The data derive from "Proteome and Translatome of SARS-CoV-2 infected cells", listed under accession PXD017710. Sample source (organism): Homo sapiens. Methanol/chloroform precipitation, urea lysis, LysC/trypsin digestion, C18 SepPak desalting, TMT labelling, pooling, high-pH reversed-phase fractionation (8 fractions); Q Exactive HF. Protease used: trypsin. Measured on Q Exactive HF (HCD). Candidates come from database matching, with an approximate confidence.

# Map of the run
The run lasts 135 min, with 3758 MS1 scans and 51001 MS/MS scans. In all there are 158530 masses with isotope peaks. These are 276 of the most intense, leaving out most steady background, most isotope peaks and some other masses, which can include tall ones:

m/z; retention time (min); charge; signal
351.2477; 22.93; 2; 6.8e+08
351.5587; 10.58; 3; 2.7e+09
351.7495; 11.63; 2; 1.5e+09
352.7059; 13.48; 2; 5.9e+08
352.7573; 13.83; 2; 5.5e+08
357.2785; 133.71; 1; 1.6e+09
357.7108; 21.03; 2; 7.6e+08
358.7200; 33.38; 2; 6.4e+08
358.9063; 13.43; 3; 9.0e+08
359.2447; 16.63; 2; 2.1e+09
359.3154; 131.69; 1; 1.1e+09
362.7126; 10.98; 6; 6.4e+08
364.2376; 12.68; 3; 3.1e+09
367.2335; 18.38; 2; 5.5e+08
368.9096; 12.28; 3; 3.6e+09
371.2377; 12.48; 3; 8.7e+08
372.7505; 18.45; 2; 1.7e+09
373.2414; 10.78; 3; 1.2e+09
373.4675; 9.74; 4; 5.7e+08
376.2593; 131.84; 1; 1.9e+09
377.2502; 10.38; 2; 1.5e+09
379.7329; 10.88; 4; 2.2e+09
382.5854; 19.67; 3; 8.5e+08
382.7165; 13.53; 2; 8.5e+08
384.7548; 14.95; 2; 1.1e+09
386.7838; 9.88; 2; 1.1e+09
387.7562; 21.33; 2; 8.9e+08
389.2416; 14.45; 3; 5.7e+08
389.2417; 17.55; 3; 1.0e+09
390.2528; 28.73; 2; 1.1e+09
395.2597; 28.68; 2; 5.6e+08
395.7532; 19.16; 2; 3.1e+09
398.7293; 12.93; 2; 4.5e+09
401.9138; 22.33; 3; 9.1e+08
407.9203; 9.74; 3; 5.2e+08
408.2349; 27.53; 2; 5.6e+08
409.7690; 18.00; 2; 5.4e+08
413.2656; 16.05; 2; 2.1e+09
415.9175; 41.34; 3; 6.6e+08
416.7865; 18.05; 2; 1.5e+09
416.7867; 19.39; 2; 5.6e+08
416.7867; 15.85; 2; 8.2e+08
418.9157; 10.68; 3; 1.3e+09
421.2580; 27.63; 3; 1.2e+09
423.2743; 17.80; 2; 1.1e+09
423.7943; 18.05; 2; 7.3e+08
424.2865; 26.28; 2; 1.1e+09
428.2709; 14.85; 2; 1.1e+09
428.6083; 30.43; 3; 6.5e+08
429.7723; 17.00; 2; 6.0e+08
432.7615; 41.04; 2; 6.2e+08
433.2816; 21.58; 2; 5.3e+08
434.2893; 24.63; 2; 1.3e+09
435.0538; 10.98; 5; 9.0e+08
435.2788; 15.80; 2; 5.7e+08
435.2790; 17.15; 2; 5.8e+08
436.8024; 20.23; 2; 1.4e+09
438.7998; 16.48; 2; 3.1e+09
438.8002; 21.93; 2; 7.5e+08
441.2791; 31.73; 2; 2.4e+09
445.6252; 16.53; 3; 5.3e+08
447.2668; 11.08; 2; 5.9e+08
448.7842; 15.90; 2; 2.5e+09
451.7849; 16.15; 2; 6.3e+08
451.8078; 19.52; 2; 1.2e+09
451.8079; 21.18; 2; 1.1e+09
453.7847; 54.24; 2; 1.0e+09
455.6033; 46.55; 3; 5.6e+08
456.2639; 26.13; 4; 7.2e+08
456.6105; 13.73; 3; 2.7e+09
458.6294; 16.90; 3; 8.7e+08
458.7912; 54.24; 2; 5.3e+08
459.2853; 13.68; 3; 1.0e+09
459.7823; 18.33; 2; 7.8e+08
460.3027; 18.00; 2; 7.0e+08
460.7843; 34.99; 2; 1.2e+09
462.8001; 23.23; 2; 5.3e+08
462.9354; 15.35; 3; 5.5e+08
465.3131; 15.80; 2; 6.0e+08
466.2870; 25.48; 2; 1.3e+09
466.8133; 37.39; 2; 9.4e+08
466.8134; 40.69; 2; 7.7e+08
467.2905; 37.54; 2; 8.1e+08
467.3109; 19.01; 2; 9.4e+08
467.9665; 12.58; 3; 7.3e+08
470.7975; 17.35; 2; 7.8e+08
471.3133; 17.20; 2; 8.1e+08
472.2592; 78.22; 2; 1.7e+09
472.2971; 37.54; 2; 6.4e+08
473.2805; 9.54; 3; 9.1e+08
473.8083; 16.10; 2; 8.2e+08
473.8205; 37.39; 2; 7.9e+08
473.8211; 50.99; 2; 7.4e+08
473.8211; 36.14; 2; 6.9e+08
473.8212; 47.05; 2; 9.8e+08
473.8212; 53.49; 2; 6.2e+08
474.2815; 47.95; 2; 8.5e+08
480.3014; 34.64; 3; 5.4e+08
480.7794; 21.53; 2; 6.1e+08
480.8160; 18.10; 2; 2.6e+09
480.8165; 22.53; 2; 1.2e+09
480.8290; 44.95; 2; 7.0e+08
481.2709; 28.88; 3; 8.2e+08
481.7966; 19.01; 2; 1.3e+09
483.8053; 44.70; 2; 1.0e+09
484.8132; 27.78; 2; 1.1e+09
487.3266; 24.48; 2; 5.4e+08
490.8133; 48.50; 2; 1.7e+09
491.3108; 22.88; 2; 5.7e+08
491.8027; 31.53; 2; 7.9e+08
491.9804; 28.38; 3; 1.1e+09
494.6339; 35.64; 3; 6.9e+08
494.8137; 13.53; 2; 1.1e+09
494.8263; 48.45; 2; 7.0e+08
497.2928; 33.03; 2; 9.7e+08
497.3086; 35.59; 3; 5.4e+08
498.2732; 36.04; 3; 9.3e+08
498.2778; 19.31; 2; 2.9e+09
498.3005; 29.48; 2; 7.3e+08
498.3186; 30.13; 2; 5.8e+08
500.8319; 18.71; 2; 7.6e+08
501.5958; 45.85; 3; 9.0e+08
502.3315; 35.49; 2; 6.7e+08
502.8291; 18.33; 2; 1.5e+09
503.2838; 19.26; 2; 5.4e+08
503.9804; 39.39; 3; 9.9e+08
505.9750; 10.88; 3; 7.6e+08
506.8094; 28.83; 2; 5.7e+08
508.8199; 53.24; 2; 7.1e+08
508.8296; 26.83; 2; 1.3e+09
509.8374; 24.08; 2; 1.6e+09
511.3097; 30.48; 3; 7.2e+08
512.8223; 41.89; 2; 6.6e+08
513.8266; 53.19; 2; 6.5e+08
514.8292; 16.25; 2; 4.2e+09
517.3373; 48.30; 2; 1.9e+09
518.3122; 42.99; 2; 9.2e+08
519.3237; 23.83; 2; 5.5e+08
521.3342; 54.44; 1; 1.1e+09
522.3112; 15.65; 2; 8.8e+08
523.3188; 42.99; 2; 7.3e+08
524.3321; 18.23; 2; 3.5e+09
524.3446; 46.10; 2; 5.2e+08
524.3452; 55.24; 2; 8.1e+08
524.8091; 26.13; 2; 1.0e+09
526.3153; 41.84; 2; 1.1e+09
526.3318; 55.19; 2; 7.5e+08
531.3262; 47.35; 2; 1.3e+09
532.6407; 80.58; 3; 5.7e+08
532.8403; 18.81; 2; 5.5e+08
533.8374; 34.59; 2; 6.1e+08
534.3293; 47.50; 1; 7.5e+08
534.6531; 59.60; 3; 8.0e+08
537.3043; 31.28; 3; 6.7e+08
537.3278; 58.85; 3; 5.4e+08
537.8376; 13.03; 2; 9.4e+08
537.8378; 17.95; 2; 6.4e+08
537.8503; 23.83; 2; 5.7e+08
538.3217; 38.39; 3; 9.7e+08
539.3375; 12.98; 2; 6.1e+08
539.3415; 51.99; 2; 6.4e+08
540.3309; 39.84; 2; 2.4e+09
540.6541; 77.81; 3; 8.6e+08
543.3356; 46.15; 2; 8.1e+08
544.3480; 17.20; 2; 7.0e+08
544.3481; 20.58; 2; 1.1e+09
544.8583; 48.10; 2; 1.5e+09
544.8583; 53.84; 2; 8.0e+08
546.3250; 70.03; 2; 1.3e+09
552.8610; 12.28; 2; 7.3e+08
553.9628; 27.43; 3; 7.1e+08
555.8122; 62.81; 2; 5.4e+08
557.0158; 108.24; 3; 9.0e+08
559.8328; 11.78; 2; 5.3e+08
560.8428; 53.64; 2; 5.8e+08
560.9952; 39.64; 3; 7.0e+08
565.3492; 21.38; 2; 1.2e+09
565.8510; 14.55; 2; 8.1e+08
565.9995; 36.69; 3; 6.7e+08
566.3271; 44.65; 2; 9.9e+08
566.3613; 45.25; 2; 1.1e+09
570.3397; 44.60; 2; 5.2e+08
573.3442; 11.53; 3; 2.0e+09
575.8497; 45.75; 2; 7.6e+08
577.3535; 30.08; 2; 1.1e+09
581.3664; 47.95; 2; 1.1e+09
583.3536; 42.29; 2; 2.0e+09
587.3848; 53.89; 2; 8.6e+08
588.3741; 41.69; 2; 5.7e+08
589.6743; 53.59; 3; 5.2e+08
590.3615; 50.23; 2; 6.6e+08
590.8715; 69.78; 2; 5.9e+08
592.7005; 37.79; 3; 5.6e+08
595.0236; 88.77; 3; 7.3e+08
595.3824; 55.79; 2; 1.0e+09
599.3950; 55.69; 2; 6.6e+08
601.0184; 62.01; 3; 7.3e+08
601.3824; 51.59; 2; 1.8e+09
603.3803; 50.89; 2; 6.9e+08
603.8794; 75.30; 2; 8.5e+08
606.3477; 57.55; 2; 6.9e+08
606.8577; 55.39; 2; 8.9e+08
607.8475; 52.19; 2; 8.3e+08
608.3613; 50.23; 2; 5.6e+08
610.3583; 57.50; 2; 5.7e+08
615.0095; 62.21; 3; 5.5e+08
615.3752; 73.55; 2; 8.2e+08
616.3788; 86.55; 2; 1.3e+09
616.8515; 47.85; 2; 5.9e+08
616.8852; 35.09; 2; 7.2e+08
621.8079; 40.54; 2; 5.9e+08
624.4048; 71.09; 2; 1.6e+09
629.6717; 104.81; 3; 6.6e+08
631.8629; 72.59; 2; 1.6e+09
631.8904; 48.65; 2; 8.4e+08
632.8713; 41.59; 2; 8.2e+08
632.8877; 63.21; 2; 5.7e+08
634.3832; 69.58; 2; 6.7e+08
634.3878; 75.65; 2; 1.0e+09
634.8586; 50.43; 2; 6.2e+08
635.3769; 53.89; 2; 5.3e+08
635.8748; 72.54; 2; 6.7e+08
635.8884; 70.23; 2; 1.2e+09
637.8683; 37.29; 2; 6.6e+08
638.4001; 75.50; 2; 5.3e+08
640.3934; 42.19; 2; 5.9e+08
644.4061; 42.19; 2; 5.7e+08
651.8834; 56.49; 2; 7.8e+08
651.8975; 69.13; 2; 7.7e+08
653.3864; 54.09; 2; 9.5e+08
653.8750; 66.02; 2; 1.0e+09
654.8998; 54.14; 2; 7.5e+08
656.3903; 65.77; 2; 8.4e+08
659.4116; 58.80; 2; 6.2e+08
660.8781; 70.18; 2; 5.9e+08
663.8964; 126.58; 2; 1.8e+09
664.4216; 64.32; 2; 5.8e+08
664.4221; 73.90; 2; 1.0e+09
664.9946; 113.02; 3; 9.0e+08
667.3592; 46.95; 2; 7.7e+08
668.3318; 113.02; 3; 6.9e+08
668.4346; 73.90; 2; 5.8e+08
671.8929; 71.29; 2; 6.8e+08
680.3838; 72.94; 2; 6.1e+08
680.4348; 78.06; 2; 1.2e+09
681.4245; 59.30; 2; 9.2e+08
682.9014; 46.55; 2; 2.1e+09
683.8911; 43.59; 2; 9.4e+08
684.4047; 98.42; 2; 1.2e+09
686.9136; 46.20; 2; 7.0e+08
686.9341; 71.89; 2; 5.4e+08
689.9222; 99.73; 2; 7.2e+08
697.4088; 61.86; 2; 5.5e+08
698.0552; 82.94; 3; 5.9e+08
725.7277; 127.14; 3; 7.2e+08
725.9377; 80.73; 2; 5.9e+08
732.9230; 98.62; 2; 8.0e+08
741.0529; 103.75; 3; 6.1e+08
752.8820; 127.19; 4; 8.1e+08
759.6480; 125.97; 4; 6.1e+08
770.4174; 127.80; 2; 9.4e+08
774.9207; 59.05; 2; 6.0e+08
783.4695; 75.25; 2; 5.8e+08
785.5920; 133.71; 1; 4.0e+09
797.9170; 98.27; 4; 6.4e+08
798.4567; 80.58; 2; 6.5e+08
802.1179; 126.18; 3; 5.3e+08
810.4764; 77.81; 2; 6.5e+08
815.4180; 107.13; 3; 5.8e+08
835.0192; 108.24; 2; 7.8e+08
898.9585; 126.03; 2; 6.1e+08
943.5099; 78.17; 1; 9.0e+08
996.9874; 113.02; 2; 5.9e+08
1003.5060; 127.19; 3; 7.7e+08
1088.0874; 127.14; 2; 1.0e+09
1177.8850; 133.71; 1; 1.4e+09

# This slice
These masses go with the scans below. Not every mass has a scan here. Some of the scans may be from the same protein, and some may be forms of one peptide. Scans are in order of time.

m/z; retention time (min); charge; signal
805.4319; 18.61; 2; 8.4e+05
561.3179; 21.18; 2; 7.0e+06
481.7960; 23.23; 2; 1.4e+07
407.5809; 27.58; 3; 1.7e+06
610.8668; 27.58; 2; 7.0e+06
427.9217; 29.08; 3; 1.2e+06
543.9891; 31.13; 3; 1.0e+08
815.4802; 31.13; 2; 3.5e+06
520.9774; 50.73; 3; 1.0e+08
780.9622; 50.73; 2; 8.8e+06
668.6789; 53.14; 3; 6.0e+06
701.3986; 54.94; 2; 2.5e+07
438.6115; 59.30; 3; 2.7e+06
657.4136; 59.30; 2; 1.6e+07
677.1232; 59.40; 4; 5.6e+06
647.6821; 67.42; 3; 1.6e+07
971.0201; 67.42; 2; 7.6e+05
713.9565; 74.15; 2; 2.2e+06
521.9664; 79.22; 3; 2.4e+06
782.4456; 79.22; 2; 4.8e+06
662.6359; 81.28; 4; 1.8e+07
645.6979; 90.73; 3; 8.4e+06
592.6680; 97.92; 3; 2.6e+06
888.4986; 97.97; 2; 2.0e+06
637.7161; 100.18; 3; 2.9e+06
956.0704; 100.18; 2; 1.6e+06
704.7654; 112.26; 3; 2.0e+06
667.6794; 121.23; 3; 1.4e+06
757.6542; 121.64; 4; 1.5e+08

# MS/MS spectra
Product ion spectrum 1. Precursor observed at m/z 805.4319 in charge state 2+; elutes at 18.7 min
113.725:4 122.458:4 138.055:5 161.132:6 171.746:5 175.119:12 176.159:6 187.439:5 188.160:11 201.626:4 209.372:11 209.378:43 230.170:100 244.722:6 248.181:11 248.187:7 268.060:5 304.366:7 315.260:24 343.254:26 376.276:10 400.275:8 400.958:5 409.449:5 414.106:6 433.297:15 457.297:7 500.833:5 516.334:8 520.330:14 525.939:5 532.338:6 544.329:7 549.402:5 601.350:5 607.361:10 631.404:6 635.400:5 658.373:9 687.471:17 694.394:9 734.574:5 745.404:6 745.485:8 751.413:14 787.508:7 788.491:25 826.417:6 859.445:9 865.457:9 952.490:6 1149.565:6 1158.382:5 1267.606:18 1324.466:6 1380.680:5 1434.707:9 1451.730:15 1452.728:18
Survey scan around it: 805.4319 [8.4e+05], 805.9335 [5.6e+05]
Interpretation: [TMT6plex]-LGGSGGSNGSSSGK[TMT6plex] - 99%
Source protein: RNA-binding protein 15 (RBM15, Q96T37)
Marked peaks:
230.17  tag ion
315.26  a1
343.25  b1
376.28  y1
400.28  b2
433.30  y2
457.30  b3
516.33  a4
520.33  y3
544.33  b4
601.35  b5
607.36  y4
658.37  b6
694.39  y5
745.40  b7
751.41  y6
859.45  b8
865.46  y7
952.49  y8
1267.61  y13

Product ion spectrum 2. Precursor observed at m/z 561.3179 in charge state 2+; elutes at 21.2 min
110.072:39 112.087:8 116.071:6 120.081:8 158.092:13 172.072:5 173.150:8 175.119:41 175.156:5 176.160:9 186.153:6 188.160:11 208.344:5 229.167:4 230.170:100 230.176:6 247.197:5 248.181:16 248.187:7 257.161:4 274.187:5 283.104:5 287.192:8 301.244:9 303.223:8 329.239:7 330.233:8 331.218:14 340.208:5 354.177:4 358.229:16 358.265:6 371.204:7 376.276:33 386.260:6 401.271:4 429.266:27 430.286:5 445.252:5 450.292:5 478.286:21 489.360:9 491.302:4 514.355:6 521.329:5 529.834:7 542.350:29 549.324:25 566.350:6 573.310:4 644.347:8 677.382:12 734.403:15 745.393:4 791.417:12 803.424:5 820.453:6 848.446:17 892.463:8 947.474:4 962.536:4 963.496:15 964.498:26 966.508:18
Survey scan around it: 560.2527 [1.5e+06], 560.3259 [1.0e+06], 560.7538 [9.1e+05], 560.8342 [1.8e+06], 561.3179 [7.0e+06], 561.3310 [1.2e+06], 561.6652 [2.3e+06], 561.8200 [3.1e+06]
Interpretation: [TMT6plex]-TFAQGNVR - 99%
Source protein: Fatty acid 2-hydroxylase (FA2H, Q7L5A8)
Marked peaks:
112.09  R-NH3 immonium
120.08  F immonium
158.09  y1-NH3
175.12  y1
230.17  tag ion
257.16  y2-NH3
274.19  y2
303.22  a1
331.22  b1
371.20  y3-NH3
445.25  y4
450.29  a2
478.29  b2
521.33  a3
549.32  b3
573.31  y5
644.35  y6
677.38  b4
734.40  b5
791.42  y7
820.45  a6
848.45  b6

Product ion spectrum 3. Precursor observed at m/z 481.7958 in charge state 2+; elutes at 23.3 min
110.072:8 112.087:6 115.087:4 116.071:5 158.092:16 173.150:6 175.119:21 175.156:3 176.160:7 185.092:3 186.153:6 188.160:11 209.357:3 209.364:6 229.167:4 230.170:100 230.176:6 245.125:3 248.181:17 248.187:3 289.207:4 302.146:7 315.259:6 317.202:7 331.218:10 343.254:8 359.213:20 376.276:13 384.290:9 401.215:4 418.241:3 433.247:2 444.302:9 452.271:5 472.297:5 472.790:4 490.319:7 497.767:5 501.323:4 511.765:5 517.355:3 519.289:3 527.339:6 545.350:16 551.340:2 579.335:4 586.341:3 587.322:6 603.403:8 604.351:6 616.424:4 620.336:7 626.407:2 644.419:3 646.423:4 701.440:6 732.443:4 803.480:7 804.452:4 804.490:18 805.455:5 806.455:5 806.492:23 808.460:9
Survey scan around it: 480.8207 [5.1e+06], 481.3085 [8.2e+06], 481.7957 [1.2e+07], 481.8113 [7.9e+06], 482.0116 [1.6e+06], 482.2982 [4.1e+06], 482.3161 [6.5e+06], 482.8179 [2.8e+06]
Interpretation: [TMT6plex]-LTTVGSR - 99%
Source protein: Transcription elongation factor SPT5 (SUPT5H, O00267)
Marked peaks:
112.09  R-NH3 immonium
158.09  y1-NH3
175.12  y1
230.17  tag ion
245.13  y2-NH3
302.15  y3-NH3
315.26  a1
343.25  b1
401.22  y4-NH3
418.24  y4
444.30  b2
472.79  precursor-H2O(2+)
517.36  a3
519.29  y5
527.34  b3-H2O
545.35  b3
616.42  a4
620.34  y6
626.41  b4-H2O
644.42  b4
701.44  b5

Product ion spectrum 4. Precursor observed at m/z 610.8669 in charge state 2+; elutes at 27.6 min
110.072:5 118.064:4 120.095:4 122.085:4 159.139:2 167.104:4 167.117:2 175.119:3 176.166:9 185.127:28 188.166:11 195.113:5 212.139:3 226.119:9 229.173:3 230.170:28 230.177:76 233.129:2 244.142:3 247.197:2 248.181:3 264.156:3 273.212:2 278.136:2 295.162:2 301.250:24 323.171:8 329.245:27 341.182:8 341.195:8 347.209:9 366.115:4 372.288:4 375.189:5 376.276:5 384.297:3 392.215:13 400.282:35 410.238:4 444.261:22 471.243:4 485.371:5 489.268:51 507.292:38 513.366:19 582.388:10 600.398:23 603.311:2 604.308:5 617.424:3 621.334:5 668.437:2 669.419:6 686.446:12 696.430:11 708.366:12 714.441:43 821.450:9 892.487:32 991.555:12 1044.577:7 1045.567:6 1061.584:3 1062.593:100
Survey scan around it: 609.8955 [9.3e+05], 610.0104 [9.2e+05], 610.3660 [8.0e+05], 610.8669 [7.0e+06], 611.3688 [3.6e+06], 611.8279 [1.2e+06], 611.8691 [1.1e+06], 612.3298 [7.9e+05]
Interpretation: [TMT6plex]-VAITM[Oxidation]LTAR - 95%
Source protein: N-formyl peptide receptor 2 (FPR2, P25090)
Marked peaks:
175.12  y1
230.17  tag ion
295.16  y5-H2O(2+)
301.25  a1
329.25  b1
347.21  y3
372.29  a2
400.28  b2
485.37  a3
513.37  b3
708.37  y6
821.45  y7
892.49  y8

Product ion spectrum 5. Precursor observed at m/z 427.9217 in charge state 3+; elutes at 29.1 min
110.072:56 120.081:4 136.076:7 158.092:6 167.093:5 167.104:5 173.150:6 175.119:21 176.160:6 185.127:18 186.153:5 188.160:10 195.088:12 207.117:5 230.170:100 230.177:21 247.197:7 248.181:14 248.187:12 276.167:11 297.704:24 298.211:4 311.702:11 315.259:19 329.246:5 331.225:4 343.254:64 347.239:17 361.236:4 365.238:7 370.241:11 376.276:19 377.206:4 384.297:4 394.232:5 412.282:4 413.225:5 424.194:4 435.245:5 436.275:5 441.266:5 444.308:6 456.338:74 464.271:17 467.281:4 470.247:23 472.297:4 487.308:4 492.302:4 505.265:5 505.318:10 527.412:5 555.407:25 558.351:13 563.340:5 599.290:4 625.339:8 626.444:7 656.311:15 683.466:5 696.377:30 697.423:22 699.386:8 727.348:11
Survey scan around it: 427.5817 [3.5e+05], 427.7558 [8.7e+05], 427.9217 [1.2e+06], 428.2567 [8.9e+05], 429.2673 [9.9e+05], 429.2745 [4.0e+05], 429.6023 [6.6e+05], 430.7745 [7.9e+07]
Interpretation: [TMT6plex]-LLVAGEGHTR - 99%
Source protein: Alanine aminotransferase 1 (GPT, P24298)
Marked peaks:
110.07  H immonium
158.09  y1-NH3
167.09  int GH-CO
175.12  y1
195.09  int GH
207.12  y3(2+)
230.17  tag ion
276.17  y2
315.26  a1
343.25  b1
413.23  y3
456.34  b2
470.25  y4
527.41  a3
555.41  b3
599.29  y5
626.44  b4
656.31  y6
683.47  b5
727.35  y7

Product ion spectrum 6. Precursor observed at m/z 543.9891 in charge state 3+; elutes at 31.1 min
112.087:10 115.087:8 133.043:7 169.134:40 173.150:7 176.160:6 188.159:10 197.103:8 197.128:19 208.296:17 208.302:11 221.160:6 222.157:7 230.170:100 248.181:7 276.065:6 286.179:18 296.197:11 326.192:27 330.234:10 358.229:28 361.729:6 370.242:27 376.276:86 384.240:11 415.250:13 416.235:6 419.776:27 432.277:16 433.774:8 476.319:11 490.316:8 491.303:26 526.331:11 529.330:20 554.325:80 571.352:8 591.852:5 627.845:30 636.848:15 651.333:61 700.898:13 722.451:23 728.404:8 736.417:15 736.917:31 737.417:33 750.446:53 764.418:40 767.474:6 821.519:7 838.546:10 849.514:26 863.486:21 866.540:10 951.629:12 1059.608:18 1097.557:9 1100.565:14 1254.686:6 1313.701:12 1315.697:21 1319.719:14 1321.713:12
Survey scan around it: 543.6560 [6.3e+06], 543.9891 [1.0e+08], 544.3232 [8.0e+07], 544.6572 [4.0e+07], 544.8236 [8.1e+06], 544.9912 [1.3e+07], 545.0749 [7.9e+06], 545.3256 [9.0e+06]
Interpretation: [TMT6plex]-QGRPVVIC[Carbamidomethyl]DK[TMT6plex] - 99%
Source protein: Glutamine--fructose-6-phosphate aminotransferase [isomerizing] 1 (GFPT1, Q06210)
Marked peaks:
112.09  R-NH3 immonium
133.04  C(cam) immonium
169.13  int PV-CO
197.13  int PV
230.17  tag ion
276.07  int C[Carbamidomethyl]D
286.18  b3(2+)
296.20  int PVV
326.19  b4-NH3(2+)
330.23  a1
358.23  b1
376.28  y1
384.24  b5(2+)
415.25  b2
433.77  b6(2+)
490.32  b7(2+)
491.30  y2
554.33  b3-NH3
571.35  b3
627.85  b9(2+)
651.33  y3
750.45  b5-NH3
764.42  y4
767.47  b5
838.55  a6
849.51  b6-NH3
863.49  y5
866.54  b6
1059.61  y7
1254.69  b9

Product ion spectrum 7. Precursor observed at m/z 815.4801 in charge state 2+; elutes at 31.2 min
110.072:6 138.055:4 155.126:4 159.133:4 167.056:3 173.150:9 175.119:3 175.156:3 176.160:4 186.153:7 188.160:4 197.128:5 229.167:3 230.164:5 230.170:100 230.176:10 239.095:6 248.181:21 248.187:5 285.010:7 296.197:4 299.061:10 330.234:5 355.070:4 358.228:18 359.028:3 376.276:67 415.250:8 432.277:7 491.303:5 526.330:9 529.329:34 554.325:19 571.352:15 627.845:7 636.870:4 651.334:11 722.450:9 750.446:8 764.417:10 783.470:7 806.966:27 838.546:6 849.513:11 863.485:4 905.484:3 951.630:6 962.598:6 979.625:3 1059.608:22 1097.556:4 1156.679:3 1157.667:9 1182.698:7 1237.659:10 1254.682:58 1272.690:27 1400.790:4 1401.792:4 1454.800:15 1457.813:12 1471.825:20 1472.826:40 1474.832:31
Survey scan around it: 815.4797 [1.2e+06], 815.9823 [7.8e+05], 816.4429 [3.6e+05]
Same neutral mass as scan 6, in a different charge state and at about the same time. Recurring here: that scan's b9, b9(2+), y1, y2, y3, y4, y5 and y7.
Interpretation: [TMT6plex]-QGRPVVIC[Carbamidomethyl]DK[TMT6plex] - 99%
Source protein: Glutamine--fructose-6-phosphate aminotransferase [isomerizing] 1 (GFPT1, Q06210)
Marked peaks:
230.17  tag ion
296.20  int PVV
330.23  a1
358.23  b1
376.28  y1
415.25  b2
491.30  y2
554.33  b3-NH3
571.35  b3
627.85  b9(2+)
636.87  y9(2+)
651.33  y3
750.45  b5-NH3
764.42  y4
806.97  precursor-NH3(2+)
849.51  b6-NH3
863.49  y5
951.63  a7
962.60  b7-NH3
979.63  b7
1059.61  y7
1237.66  b9-NH3
1254.68  b9

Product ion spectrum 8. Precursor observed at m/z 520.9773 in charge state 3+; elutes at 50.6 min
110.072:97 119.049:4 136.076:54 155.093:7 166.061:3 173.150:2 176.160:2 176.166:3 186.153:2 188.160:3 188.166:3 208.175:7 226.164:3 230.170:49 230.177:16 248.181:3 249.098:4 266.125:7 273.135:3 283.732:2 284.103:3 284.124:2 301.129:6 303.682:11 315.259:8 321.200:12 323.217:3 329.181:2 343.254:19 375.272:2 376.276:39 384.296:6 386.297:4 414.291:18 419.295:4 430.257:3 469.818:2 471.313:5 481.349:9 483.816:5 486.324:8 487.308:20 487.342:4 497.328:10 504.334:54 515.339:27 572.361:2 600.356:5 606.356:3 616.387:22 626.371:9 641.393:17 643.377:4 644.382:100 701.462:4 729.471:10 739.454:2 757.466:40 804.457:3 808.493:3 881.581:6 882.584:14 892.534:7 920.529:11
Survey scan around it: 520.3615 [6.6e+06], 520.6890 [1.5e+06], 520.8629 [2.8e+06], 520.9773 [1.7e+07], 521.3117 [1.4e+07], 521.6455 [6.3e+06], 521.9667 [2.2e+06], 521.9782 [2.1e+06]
Interpretation: [TMT6plex]-LATELYHQK[TMT6plex] - 99%
Source protein: Glutamine--fructose-6-phosphate aminotransferase [isomerizing] 1 (GFPT1, Q06210)
Marked peaks:
110.07  H immonium
136.08  Y immonium
230.17  tag ion
266.13  int HQ
273.14  int YH-CO
301.13  int YH
315.26  a1
321.20  y3(2+)
343.25  b1
376.28  y1
386.30  a2
414.29  b2
486.32  y2-H2O
487.31  y2-NH3
487.34  a3
497.33  b3-H2O
504.33  y2
515.34  b3
616.39  a4
626.37  b4-H2O
641.39  y3
644.38  b4
729.47  a5
739.45  b5-H2O
757.47  b5
804.46  y4
892.53  a6
920.53  b6

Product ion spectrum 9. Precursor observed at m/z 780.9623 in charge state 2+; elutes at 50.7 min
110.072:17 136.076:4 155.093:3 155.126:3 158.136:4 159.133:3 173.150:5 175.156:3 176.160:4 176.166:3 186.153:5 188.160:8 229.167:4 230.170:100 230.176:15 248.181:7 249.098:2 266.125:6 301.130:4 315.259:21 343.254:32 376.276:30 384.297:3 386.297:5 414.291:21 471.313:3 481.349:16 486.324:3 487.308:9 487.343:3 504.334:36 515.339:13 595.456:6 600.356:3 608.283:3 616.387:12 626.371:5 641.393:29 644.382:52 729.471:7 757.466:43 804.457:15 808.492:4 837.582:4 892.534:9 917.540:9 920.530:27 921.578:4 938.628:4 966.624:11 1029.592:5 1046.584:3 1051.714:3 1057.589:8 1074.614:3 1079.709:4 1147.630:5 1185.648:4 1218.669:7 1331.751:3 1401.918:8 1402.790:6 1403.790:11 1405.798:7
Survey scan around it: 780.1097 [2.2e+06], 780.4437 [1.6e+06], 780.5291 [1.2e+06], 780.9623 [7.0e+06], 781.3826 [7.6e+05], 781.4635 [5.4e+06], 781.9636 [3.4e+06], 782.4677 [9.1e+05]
The same neutral mass as scan 8, in a different charge state and at about the same time. The peaks in common include scan 8's b3, b4, b5, b6, y1, y2, y3 and y4.
Interpretation: [TMT6plex]-LATELYHQK[TMT6plex] - 99%
Source protein: Glutamine--fructose-6-phosphate aminotransferase [isomerizing] 1 (GFPT1, Q06210)
Marked peaks:
110.07  H immonium
136.08  Y immonium
230.17  tag ion
266.13  int HQ
301.13  int YH
315.26  a1
343.25  b1
376.28  y1
386.30  a2
414.29  b2
486.32  y2-H2O
487.31  y2-NH3
487.34  a3
504.33  y2
515.34  b3
616.39  a4
626.37  b4-H2O
641.39  y3
644.38  b4
729.47  a5
757.47  b5
804.46  y4
892.53  a6
917.54  y5
920.53  b6
1029.59  a7
1046.58  y6
1057.59  b7
1147.63  y7
1185.65  b8
1218.67  y8

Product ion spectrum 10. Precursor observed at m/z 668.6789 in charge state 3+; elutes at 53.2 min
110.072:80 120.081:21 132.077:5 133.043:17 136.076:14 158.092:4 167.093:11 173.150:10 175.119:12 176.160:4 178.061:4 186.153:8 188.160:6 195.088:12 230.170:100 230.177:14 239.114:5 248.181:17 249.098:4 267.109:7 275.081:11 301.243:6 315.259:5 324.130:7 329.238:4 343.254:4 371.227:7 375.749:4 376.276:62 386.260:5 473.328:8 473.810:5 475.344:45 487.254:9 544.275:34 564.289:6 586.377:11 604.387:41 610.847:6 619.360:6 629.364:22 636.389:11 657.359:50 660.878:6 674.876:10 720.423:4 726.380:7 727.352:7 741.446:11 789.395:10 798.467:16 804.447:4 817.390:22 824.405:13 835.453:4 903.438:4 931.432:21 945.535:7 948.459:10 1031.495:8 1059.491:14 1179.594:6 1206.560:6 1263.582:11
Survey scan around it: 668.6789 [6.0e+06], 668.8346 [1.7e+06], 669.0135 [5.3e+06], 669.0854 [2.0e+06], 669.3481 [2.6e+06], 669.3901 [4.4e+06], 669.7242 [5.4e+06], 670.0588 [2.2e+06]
Interpretation: [TMT6plex]-PC[Carbamidomethyl]GLC[Carbamidomethyl]NQFGHEVK[TMT6plex] - 99%
Source protein: 5'-3' exoribonuclease 2 (XRN2, Q9H0D6)
Marked peaks:
110.07  H immonium
120.08  F immonium
133.04  C(cam) immonium
167.09  int GH-CO
195.09  int GH
230.17  tag ion
239.11  int HE-CO
249.10  int HE-H2O
267.11  int HE
275.08  int C[Carbamidomethyl]N
324.13  int GHE
371.23  y4(2+)
376.28  y1
475.34  y2
487.25  b2
544.28  b3
586.38  y3-H2O
604.39  y3
629.36  a4
657.36  b4
741.45  y4
789.40  a5
798.47  y5
817.39  b5
903.44  a6
931.43  b6
945.54  y6
1031.50  a7
1059.49  b7
1206.56  b8
1263.58  b9

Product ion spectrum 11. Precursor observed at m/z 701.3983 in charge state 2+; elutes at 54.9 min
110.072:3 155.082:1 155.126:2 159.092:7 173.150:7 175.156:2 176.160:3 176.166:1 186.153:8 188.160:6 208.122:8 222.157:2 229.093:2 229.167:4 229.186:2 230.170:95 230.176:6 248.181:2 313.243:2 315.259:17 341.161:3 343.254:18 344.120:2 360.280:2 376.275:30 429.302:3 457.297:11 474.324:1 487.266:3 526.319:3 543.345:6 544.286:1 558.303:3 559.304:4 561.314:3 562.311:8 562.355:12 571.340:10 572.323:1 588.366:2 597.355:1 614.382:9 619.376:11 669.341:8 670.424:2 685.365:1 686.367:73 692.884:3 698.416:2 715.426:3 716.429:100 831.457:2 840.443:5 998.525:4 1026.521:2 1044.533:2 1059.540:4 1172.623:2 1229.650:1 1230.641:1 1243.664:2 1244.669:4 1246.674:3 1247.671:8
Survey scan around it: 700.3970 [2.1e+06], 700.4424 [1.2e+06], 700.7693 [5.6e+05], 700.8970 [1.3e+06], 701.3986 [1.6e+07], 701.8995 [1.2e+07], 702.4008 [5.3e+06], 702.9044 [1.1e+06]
Interpretation: [TMT6plex]-LNNDPGWK[TMT6plex] - 99%
Source protein: 5'-3' exoribonuclease 2 (XRN2, Q9H0D6)
Marked peaks:
155.08  int PG
159.09  W immonium
229.09  int NN
230.17  tag ion
315.26  a1
341.16  int PGW
343.25  b1
344.12  int NND
376.28  y1
429.30  a2
457.30  b2
543.35  a3
562.36  y2
571.34  b3
619.38  y3
669.34  b4-NH3
686.37  b4
692.88  precursor-NH3(2+)
698.42  y4-H2O
716.43  y4
831.46  y5
840.44  b6
998.53  a7
1026.52  b7
1059.54  y7

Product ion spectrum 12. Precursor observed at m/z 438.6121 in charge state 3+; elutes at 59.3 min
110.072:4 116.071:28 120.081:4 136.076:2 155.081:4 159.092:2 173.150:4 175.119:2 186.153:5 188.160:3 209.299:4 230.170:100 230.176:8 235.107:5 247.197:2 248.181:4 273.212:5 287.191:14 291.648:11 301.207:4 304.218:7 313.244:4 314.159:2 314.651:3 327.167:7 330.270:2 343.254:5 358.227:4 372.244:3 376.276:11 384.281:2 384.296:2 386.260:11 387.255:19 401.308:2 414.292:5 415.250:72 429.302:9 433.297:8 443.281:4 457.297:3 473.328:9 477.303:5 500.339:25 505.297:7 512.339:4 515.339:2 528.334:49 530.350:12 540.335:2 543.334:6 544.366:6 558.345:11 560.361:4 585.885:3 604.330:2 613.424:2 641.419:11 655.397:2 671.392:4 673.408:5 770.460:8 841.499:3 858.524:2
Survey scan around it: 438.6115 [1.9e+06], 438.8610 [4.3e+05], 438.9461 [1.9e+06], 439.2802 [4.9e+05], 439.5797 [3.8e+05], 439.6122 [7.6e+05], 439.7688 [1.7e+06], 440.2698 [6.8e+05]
Interpretation: [TMT6plex]-GQLLEAK[TMT6plex]P - 99%
Source protein: Alpha-ketoglutarate-dependent dioxygenase FTO (FTO, Q9C0B1)
Marked peaks:
116.07  y1
230.17  tag ion
287.19  b1
387.26  a2
401.31  int AK[TMT6plex]-CO
415.25  b2
429.30  int AK[TMT6plex]
473.33  y2
500.34  a3
528.33  b3
540.34  int EAK[TMT6plex]-H2O
544.37  y3
558.35  int EAK[TMT6plex]
613.42  a4
641.42  b4
655.40  y4-H2O
673.41  y4
770.46  b5
841.50  b6

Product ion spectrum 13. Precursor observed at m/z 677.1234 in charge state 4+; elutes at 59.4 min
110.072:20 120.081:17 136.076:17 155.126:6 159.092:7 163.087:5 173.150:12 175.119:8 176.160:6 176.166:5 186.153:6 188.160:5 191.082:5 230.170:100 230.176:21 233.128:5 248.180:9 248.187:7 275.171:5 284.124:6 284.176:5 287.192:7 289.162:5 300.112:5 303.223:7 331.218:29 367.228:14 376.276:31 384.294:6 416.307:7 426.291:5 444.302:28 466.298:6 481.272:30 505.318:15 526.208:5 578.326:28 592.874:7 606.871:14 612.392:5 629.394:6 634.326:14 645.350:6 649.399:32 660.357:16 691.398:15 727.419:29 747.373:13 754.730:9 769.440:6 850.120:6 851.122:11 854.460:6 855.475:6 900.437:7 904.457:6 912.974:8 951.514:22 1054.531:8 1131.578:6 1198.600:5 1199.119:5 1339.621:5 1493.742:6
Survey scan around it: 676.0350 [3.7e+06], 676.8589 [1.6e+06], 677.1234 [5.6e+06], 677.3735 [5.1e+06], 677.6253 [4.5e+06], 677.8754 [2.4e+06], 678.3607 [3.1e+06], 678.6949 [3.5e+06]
Interpretation: [TMT6plex]-TLPADQK[TMT6plex]PEC[Carbamidomethyl]RPYWEK[TMT6plex] - 99%
Source protein: Alpha-ketoglutarate-dependent dioxygenase FTO (FTO, Q9C0B1)
Marked peaks:
136.08  Y immonium
159.09  W immonium
230.17  tag ion
284.12  int PAD
303.22  a1
331.22  b1
376.28  y1
416.31  a2
426.29  b2-H2O
444.30  b2
505.32  y2
606.87  b7(2+)
612.39  b4
634.33  y7(2+)
660.36  y11(3+)
691.40  y3
727.42  b5
747.37  y9(2+)
754.73  y14(3+)
769.44  int PADQK[TMT6plex]
854.46  y4
855.48  b6
951.51  y5
1493.74  y9

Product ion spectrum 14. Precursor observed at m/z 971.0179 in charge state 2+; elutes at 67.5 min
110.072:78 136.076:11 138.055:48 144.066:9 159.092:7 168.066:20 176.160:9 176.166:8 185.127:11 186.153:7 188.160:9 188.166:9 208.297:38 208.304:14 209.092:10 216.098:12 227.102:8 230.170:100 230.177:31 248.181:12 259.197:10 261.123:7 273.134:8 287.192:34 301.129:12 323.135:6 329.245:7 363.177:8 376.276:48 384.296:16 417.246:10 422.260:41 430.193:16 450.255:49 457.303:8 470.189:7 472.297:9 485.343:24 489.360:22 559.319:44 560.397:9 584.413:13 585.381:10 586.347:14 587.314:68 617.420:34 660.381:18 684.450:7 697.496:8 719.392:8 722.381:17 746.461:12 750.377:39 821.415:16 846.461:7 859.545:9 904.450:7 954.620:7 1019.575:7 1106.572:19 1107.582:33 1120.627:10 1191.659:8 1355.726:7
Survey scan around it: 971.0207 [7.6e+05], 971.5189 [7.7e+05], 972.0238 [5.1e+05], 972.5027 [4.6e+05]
Interpretation: [TMT6plex]-GYHYATC[Carbamidomethyl]LEGALK[TMT6plex] - 99%
Source protein: Glutamine--fructose-6-phosphate aminotransferase [isomerizing] 1 (GFPT1, Q06210)
Marked peaks:
110.07  H immonium
136.08  Y immonium
185.13  int AL
230.17  tag ion
259.20  a1
273.13  int YH-CO
287.19  b1
301.13  int YH
376.28  y1
422.26  a2
450.26  b2
489.36  y2
559.32  a3
560.40  y3
587.31  b3
617.42  y4
722.38  a4
746.46  y5
750.38  b4
821.42  b5
859.55  y6
904.45  b6-H2O
1019.58  y7
1120.63  y8
1191.66  y9

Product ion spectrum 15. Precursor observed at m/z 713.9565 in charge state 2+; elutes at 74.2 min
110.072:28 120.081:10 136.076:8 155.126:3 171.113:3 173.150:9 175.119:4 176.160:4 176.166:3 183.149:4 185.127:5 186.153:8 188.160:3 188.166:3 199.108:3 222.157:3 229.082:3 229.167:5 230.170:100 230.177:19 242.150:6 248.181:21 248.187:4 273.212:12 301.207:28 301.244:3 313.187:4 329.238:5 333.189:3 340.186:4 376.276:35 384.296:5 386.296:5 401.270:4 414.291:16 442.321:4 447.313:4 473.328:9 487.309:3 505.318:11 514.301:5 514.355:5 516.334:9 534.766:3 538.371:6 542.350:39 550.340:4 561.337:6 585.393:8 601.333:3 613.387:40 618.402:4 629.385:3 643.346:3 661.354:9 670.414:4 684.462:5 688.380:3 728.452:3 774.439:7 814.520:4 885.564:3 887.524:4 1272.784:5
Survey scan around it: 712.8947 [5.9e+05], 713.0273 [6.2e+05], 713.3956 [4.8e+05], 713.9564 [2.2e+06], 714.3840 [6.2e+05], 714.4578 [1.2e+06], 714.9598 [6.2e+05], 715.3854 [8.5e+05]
Interpretation: no peptide assigned

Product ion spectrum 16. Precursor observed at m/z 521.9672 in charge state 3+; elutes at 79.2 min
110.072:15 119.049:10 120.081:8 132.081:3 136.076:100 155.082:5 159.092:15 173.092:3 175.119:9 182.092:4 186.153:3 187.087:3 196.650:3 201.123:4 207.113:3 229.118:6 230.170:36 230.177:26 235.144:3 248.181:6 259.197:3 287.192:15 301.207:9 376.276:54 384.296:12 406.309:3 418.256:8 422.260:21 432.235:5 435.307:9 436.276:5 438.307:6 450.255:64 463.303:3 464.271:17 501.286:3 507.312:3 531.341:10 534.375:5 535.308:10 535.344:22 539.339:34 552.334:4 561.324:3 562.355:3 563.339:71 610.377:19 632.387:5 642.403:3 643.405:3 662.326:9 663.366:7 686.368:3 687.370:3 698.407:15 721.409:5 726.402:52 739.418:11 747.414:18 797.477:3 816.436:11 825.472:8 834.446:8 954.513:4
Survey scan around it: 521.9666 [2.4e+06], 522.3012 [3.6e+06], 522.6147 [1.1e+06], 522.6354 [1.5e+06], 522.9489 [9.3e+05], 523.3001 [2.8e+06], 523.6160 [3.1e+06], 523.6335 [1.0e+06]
Interpretation: [TMT6plex]-GYIYVEAYK[TMT6plex] - 99%
Source protein: Transcription elongation factor SPT5 (SUPT5H, O00267)
Marked peaks:
136.08  Y immonium
201.12  int VE-CO
229.12  int VE
230.17  tag ion
259.20  a1
287.19  b1
376.28  y1
422.26  a2
450.26  b2
535.34  a3
539.34  y2
563.34  b3
610.38  y3
698.41  a4
721.41  y4-H2O
726.40  b4
739.42  y4
797.48  a5
825.47  b5
954.51  b6

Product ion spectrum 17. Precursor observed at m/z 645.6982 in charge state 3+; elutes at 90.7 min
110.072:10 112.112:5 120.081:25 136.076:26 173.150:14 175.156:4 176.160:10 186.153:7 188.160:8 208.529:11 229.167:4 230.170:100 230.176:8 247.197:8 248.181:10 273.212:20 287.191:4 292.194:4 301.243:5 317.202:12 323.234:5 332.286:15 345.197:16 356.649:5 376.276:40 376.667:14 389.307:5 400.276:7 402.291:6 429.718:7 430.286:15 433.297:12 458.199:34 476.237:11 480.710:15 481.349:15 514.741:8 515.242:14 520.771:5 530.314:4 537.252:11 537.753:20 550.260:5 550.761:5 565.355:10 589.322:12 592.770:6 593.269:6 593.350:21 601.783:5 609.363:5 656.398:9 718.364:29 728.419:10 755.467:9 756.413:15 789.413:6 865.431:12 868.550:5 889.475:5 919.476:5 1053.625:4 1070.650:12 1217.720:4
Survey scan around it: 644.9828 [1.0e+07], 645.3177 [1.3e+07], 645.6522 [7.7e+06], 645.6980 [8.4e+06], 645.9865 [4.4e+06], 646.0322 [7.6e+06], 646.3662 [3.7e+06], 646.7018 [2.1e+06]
Interpretation: [TMT6plex]-DMLEFPAQELRK[TMT6plex] - 99%
Source protein: Transcription elongation factor SPT5 (SUPT5H, O00267)
Marked peaks:
120.08  F immonium
230.17  tag ion
317.20  a1
323.23  y3(2+)
345.20  b1
376.28  y1
476.24  b2
589.32  b3
609.36  y8(2+)
718.36  b4
865.43  b5
1053.63  y7-NH3
1070.65  y7
1217.72  y8

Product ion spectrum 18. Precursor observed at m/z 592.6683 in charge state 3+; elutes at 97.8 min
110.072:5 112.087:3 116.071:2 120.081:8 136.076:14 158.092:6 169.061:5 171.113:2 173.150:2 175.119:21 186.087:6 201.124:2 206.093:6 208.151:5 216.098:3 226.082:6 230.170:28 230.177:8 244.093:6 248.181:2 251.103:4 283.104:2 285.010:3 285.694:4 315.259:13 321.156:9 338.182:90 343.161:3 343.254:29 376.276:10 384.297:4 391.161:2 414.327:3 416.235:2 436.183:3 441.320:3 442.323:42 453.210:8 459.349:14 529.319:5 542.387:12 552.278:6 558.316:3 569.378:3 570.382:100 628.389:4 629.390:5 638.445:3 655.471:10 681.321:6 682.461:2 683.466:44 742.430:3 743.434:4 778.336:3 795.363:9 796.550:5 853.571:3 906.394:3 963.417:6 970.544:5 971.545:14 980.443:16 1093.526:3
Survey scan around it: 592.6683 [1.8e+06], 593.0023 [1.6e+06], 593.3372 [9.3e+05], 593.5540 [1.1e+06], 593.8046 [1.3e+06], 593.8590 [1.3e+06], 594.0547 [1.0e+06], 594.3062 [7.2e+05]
Interpretation: [TMT6plex]-IVQLLGQNEVDYR - 99%
Source protein: Uridine-cytidine kinase 2 (UCK2, Q9BZX2)
Marked peaks:
112.09  R-NH3 immonium
136.08  Y immonium
158.09  y1-NH3
171.11  int LG
175.12  y1
186.09  int GQ
216.10  int NE-CO
226.08  int NE-H2O
230.17  tag ion
244.09  int NE
315.26  a1
321.16  y2-NH3
338.18  y2
343.16  int NEV
343.25  b1
414.33  a2
436.18  y3-NH3
442.32  b2
453.21  y3
542.39  a3
552.28  y4
570.38  b3
655.47  a4
681.32  y5
683.47  b4
778.34  y6-NH3
795.36  y6
796.55  b5
853.57  b6
906.39  y7-NH3
963.42  y8-NH3
980.44  y8
1093.53  y9

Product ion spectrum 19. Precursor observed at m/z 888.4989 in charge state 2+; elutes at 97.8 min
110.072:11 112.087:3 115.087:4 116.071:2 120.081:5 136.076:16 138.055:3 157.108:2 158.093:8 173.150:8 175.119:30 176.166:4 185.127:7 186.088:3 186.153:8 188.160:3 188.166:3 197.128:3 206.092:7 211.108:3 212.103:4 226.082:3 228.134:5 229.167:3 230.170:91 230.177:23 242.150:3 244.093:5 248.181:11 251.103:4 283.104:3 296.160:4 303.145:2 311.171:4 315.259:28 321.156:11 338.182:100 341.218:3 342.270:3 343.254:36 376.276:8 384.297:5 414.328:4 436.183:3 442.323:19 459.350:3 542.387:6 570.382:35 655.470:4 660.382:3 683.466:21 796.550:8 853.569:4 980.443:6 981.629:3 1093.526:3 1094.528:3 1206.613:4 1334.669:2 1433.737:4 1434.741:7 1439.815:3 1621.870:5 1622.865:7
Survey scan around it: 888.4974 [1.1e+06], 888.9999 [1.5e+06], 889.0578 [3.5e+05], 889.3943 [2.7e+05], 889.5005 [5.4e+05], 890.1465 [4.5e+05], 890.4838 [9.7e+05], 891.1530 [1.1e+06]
The same neutral mass as scan 18, in a different charge state and at about the same time. The peaks in common include scan 18's b3, b4, b5, b6, y1, y2, y8 and y9.
Interpretation: [TMT6plex]-IVQLLGQNEVDYR - 99%
Source protein: Uridine-cytidine kinase 2 (UCK2, Q9BZX2)
Marked peaks:
112.09  R-NH3 immonium
136.08  Y immonium
157.11  y1-H2O
158.09  y1-NH3
175.12  y1
186.09  int GQ
226.08  int NE-H2O
228.13  int VQ
230.17  tag ion
242.15  int QL
244.09  int NE
315.26  a1
321.16  y2-NH3
338.18  y2
341.22  int VQL
343.25  b1
414.33  a2
436.18  y3-NH3
442.32  b2
542.39  a3
570.38  b3
655.47  a4
683.47  b4
796.55  b5
853.57  b6
980.44  y8
981.63  b7
1093.53  y9
1094.53  y9 M+1
1206.61  y10
1334.67  y11
1433.74  y12

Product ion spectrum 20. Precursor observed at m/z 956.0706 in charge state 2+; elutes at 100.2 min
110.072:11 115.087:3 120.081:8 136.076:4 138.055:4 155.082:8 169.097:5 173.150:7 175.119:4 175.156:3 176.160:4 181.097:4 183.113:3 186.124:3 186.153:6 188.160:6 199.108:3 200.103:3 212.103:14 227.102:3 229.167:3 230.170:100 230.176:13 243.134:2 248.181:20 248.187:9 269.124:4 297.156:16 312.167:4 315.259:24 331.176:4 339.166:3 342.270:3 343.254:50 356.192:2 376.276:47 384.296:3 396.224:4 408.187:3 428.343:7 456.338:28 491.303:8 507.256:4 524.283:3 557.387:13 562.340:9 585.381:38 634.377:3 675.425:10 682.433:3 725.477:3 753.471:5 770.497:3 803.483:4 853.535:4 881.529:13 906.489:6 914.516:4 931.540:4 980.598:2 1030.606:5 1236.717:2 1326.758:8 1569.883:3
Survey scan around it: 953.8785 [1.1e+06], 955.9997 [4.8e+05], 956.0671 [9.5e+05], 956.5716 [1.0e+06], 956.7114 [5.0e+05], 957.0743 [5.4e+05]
Interpretation: [TMT6plex]-LLEPAQVQQLADK[TMT6plex] - 99%
Source protein: Xyloside xylosyltransferase 1 (XXYLT1, Q8NBI6)
Marked peaks:
169.10  int PA
199.11  int EP-CO
200.10  int AQ
227.10  int EP
230.17  tag ion
243.13  int LE
297.16  int PAQ
315.26  a1
343.25  b1
356.19  int QVQ
376.28  y1
396.22  int PAQV
428.34  a2
456.34  b2
491.30  y2
524.28  int PAQVQ
557.39  a3
562.34  y3
585.38  b3
675.43  y4
682.43  b4
725.48  a5
753.47  b5
803.48  y5
853.54  a6
881.53  b6
914.52  y6-NH3
931.54  y6
980.60  b7
1030.61  y7
1236.72  b9
1326.76  y10

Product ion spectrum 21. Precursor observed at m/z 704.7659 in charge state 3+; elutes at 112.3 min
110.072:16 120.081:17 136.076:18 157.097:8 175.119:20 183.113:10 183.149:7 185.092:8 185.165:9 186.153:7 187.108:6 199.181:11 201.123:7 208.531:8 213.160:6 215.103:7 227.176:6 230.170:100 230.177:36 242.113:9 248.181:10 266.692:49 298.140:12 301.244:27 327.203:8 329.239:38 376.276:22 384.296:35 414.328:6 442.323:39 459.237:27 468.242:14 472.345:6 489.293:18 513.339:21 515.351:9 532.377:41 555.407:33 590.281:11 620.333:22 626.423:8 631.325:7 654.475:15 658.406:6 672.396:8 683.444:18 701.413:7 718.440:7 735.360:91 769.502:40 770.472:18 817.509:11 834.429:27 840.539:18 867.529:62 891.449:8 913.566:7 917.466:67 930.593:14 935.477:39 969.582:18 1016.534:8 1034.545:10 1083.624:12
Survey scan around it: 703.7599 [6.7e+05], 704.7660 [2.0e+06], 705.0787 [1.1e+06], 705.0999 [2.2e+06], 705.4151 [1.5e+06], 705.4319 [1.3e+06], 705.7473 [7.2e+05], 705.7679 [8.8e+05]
Interpretation: [TMT6plex]-VIIVDAENVLVADK[TMT6plex]R - 99%
Source protein: Divergent protein kinase domain 2A (DIPK2A, Q8NDZ4)
Marked peaks:
175.12  y1
230.17  tag ion
266.69  y2(2+)
301.24  a1
327.20  int NVL
329.24  b1
414.33  a2
442.32  b2
515.35  y2-NH3
532.38  y2
555.41  b3
654.48  b4
672.40  y10(2+)
701.41  y4-NH3
718.44  y4
769.50  b5
817.51  y5
840.54  b6
913.57  y6-NH3
930.59  y6
969.58  b7
1083.62  b8

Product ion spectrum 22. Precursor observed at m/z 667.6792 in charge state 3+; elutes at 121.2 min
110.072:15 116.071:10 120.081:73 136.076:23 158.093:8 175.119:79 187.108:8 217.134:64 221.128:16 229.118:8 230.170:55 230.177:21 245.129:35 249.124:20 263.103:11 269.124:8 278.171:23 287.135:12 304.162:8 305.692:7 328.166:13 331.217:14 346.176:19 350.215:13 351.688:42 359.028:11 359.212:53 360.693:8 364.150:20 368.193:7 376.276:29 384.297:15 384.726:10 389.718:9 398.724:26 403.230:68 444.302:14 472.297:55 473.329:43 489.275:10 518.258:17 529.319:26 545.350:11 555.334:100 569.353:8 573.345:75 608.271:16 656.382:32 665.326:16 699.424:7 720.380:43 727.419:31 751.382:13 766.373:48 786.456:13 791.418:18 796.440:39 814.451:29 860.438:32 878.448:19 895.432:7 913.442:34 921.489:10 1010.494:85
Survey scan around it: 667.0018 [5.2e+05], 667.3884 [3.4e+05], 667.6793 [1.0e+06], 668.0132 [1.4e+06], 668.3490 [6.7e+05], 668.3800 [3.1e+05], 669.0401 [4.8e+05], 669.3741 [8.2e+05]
Interpretation: [TMT6plex]-ELTM[Oxidation]ASLPFTFDVER - 99%
Source protein: 5'-3' exoribonuclease 2 (XRN2, Q9H0D6)
Marked peaks:
120.08  F immonium
158.09  y1-NH3
175.12  y1
217.13  int PF-CO
221.13  int FT-CO
229.12  int VE
230.17  tag ion
245.13  int PF
249.12  int FT
263.10  int FD
287.14  y2-NH3
304.16  y2
328.17  int PFT-H2O
331.22  a1
346.18  int PFT
359.21  b1
364.15  int TFD
403.23  y3
444.30  a2
472.30  b2
518.26  y4
545.35  a3
555.33  b3-H2O
573.35  b3
608.27  int PFTFD
656.38  b4-CH4SO
665.33  y5
720.38  b4
727.42  b5-CH4SO
766.37  y6
791.42  b5
814.45  b6-CH4SO
860.44  b6-H2O
878.45  b6
895.43  y7-H2O
913.44  y7
1010.49  y8

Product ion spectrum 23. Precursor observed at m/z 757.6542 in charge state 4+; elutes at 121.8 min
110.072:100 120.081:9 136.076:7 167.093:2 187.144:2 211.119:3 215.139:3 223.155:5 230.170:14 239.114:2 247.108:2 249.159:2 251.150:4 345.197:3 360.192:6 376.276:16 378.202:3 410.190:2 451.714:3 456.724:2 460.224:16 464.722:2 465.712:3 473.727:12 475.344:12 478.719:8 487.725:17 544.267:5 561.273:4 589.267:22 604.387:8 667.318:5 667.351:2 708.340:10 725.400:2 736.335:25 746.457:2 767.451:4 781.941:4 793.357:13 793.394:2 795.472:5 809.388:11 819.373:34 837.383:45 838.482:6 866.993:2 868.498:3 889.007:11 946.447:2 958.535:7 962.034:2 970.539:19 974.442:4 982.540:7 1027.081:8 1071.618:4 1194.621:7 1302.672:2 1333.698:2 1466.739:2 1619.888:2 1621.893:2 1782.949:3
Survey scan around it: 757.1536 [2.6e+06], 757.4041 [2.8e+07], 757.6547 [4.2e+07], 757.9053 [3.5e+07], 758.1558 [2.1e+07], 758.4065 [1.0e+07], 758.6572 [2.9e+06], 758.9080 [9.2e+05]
Interpretation: unknown
Some peaks fit a peptide that may have been co-isolated: [TMT6plex]-DDEFTHLYTLIVRPDNTYEVK[TMT6plex] (4+, m/z 757.40): y1 376.28, b2 460.22, y2 475.34, b3 589.27, y3 604.39, b4 736.34, y4 767.45, b5 837.38, y5 868.50, b6 974.44, y6 982.54, y8 1194.62

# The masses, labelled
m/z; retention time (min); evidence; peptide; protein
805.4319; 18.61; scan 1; [TMT6plex]-LGGSGGSNGSSSGK[TMT6plex]; RBM15
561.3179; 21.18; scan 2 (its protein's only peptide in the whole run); [TMT6plex]-TFAQGNVR; FA2H (rests on one peptide)
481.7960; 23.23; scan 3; [TMT6plex]-LTTVGSR; SUPT5H
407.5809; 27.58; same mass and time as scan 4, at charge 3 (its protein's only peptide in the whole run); [TMT6plex]-VAITM[Oxidation]LTAR; FPR2 (rests on one peptide)
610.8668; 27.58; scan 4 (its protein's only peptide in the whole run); [TMT6plex]-VAITM[Oxidation]LTAR; FPR2 (rests on one peptide)
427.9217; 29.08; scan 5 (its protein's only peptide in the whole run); [TMT6plex]-LLVAGEGHTR; GPT (rests on one peptide)
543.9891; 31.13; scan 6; [TMT6plex]-QGRPVVIC[Carbamidomethyl]DK[TMT6plex]; GFPT1
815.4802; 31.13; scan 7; [TMT6plex]-QGRPVVIC[Carbamidomethyl]DK[TMT6plex]; GFPT1
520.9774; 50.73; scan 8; [TMT6plex]-LATELYHQK[TMT6plex]; GFPT1
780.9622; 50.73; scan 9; [TMT6plex]-LATELYHQK[TMT6plex]; GFPT1
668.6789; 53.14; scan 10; [TMT6plex]-PC[Carbamidomethyl]GLC[Carbamidomethyl]NQFGHEVK[TMT6plex]; XRN2
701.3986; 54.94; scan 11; [TMT6plex]-LNNDPGWK[TMT6plex]; XRN2
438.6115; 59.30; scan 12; [TMT6plex]-GQLLEAK[TMT6plex]P; FTO
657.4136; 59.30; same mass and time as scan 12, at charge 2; [TMT6plex]-GQLLEAK[TMT6plex]P; FTO
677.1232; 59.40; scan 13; [TMT6plex]-TLPADQK[TMT6plex]PEC[Carbamidomethyl]RPYWEK[TMT6plex]; FTO
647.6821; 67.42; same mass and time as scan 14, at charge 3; [TMT6plex]-GYHYATC[Carbamidomethyl]LEGALK[TMT6plex]; GFPT1
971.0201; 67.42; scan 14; [TMT6plex]-GYHYATC[Carbamidomethyl]LEGALK[TMT6plex]; GFPT1
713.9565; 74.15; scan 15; unknown; -
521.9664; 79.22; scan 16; [TMT6plex]-GYIYVEAYK[TMT6plex]; SUPT5H
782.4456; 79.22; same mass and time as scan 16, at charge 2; [TMT6plex]-GYIYVEAYK[TMT6plex]; SUPT5H
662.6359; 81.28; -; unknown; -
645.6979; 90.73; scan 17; [TMT6plex]-DMLEFPAQELRK[TMT6plex]; SUPT5H
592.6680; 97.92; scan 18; [TMT6plex]-IVQLLGQNEVDYR; UCK2
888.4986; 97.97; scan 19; [TMT6plex]-IVQLLGQNEVDYR; UCK2
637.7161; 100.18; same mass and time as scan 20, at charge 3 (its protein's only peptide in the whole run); [TMT6plex]-LLEPAQVQQLADK[TMT6plex]; XXYLT1 (rests on one peptide)
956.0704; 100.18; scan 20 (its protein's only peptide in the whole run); [TMT6plex]-LLEPAQVQQLADK[TMT6plex]; XXYLT1 (rests on one peptide)
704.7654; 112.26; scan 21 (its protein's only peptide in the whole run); [TMT6plex]-VIIVDAENVLVADK[TMT6plex]R; DIPK2A (rests on one peptide)
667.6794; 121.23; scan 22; [TMT6plex]-ELTM[Oxidation]ASLPFTFDVER; XRN2
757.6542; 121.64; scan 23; unknown; -

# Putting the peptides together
- Scans 3, 16 and 17: 3 peptides of Transcription elongation factor SPT5 (SUPT5H, O00267). These scans cover residues 223-231, 459-470 and 750-756 of its 1087 residues.
- Scans 6, 7, 8, 9 and 14: 3 peptides of Glutamine--fructose-6-phosphate aminotransferase [isomerizing] 1 (GFPT1, Q06210). These scans cover residues 548-556, 564-576 and 631-640 of its 699 residues.
- Scans 10, 11 and 22: 3 peptides of 5'-3' exoribonuclease 2 (XRN2, Q9H0D6). These scans cover residues 182-189, 262-274 and 316-330 of its 950 residues.
- Scans 12 and 13: 2 peptides of Alpha-ketoglutarate-dependent dioxygenase FTO (FTO, Q9C0B1). These scans cover residues 463-478 and 498-505 of its 505 residues.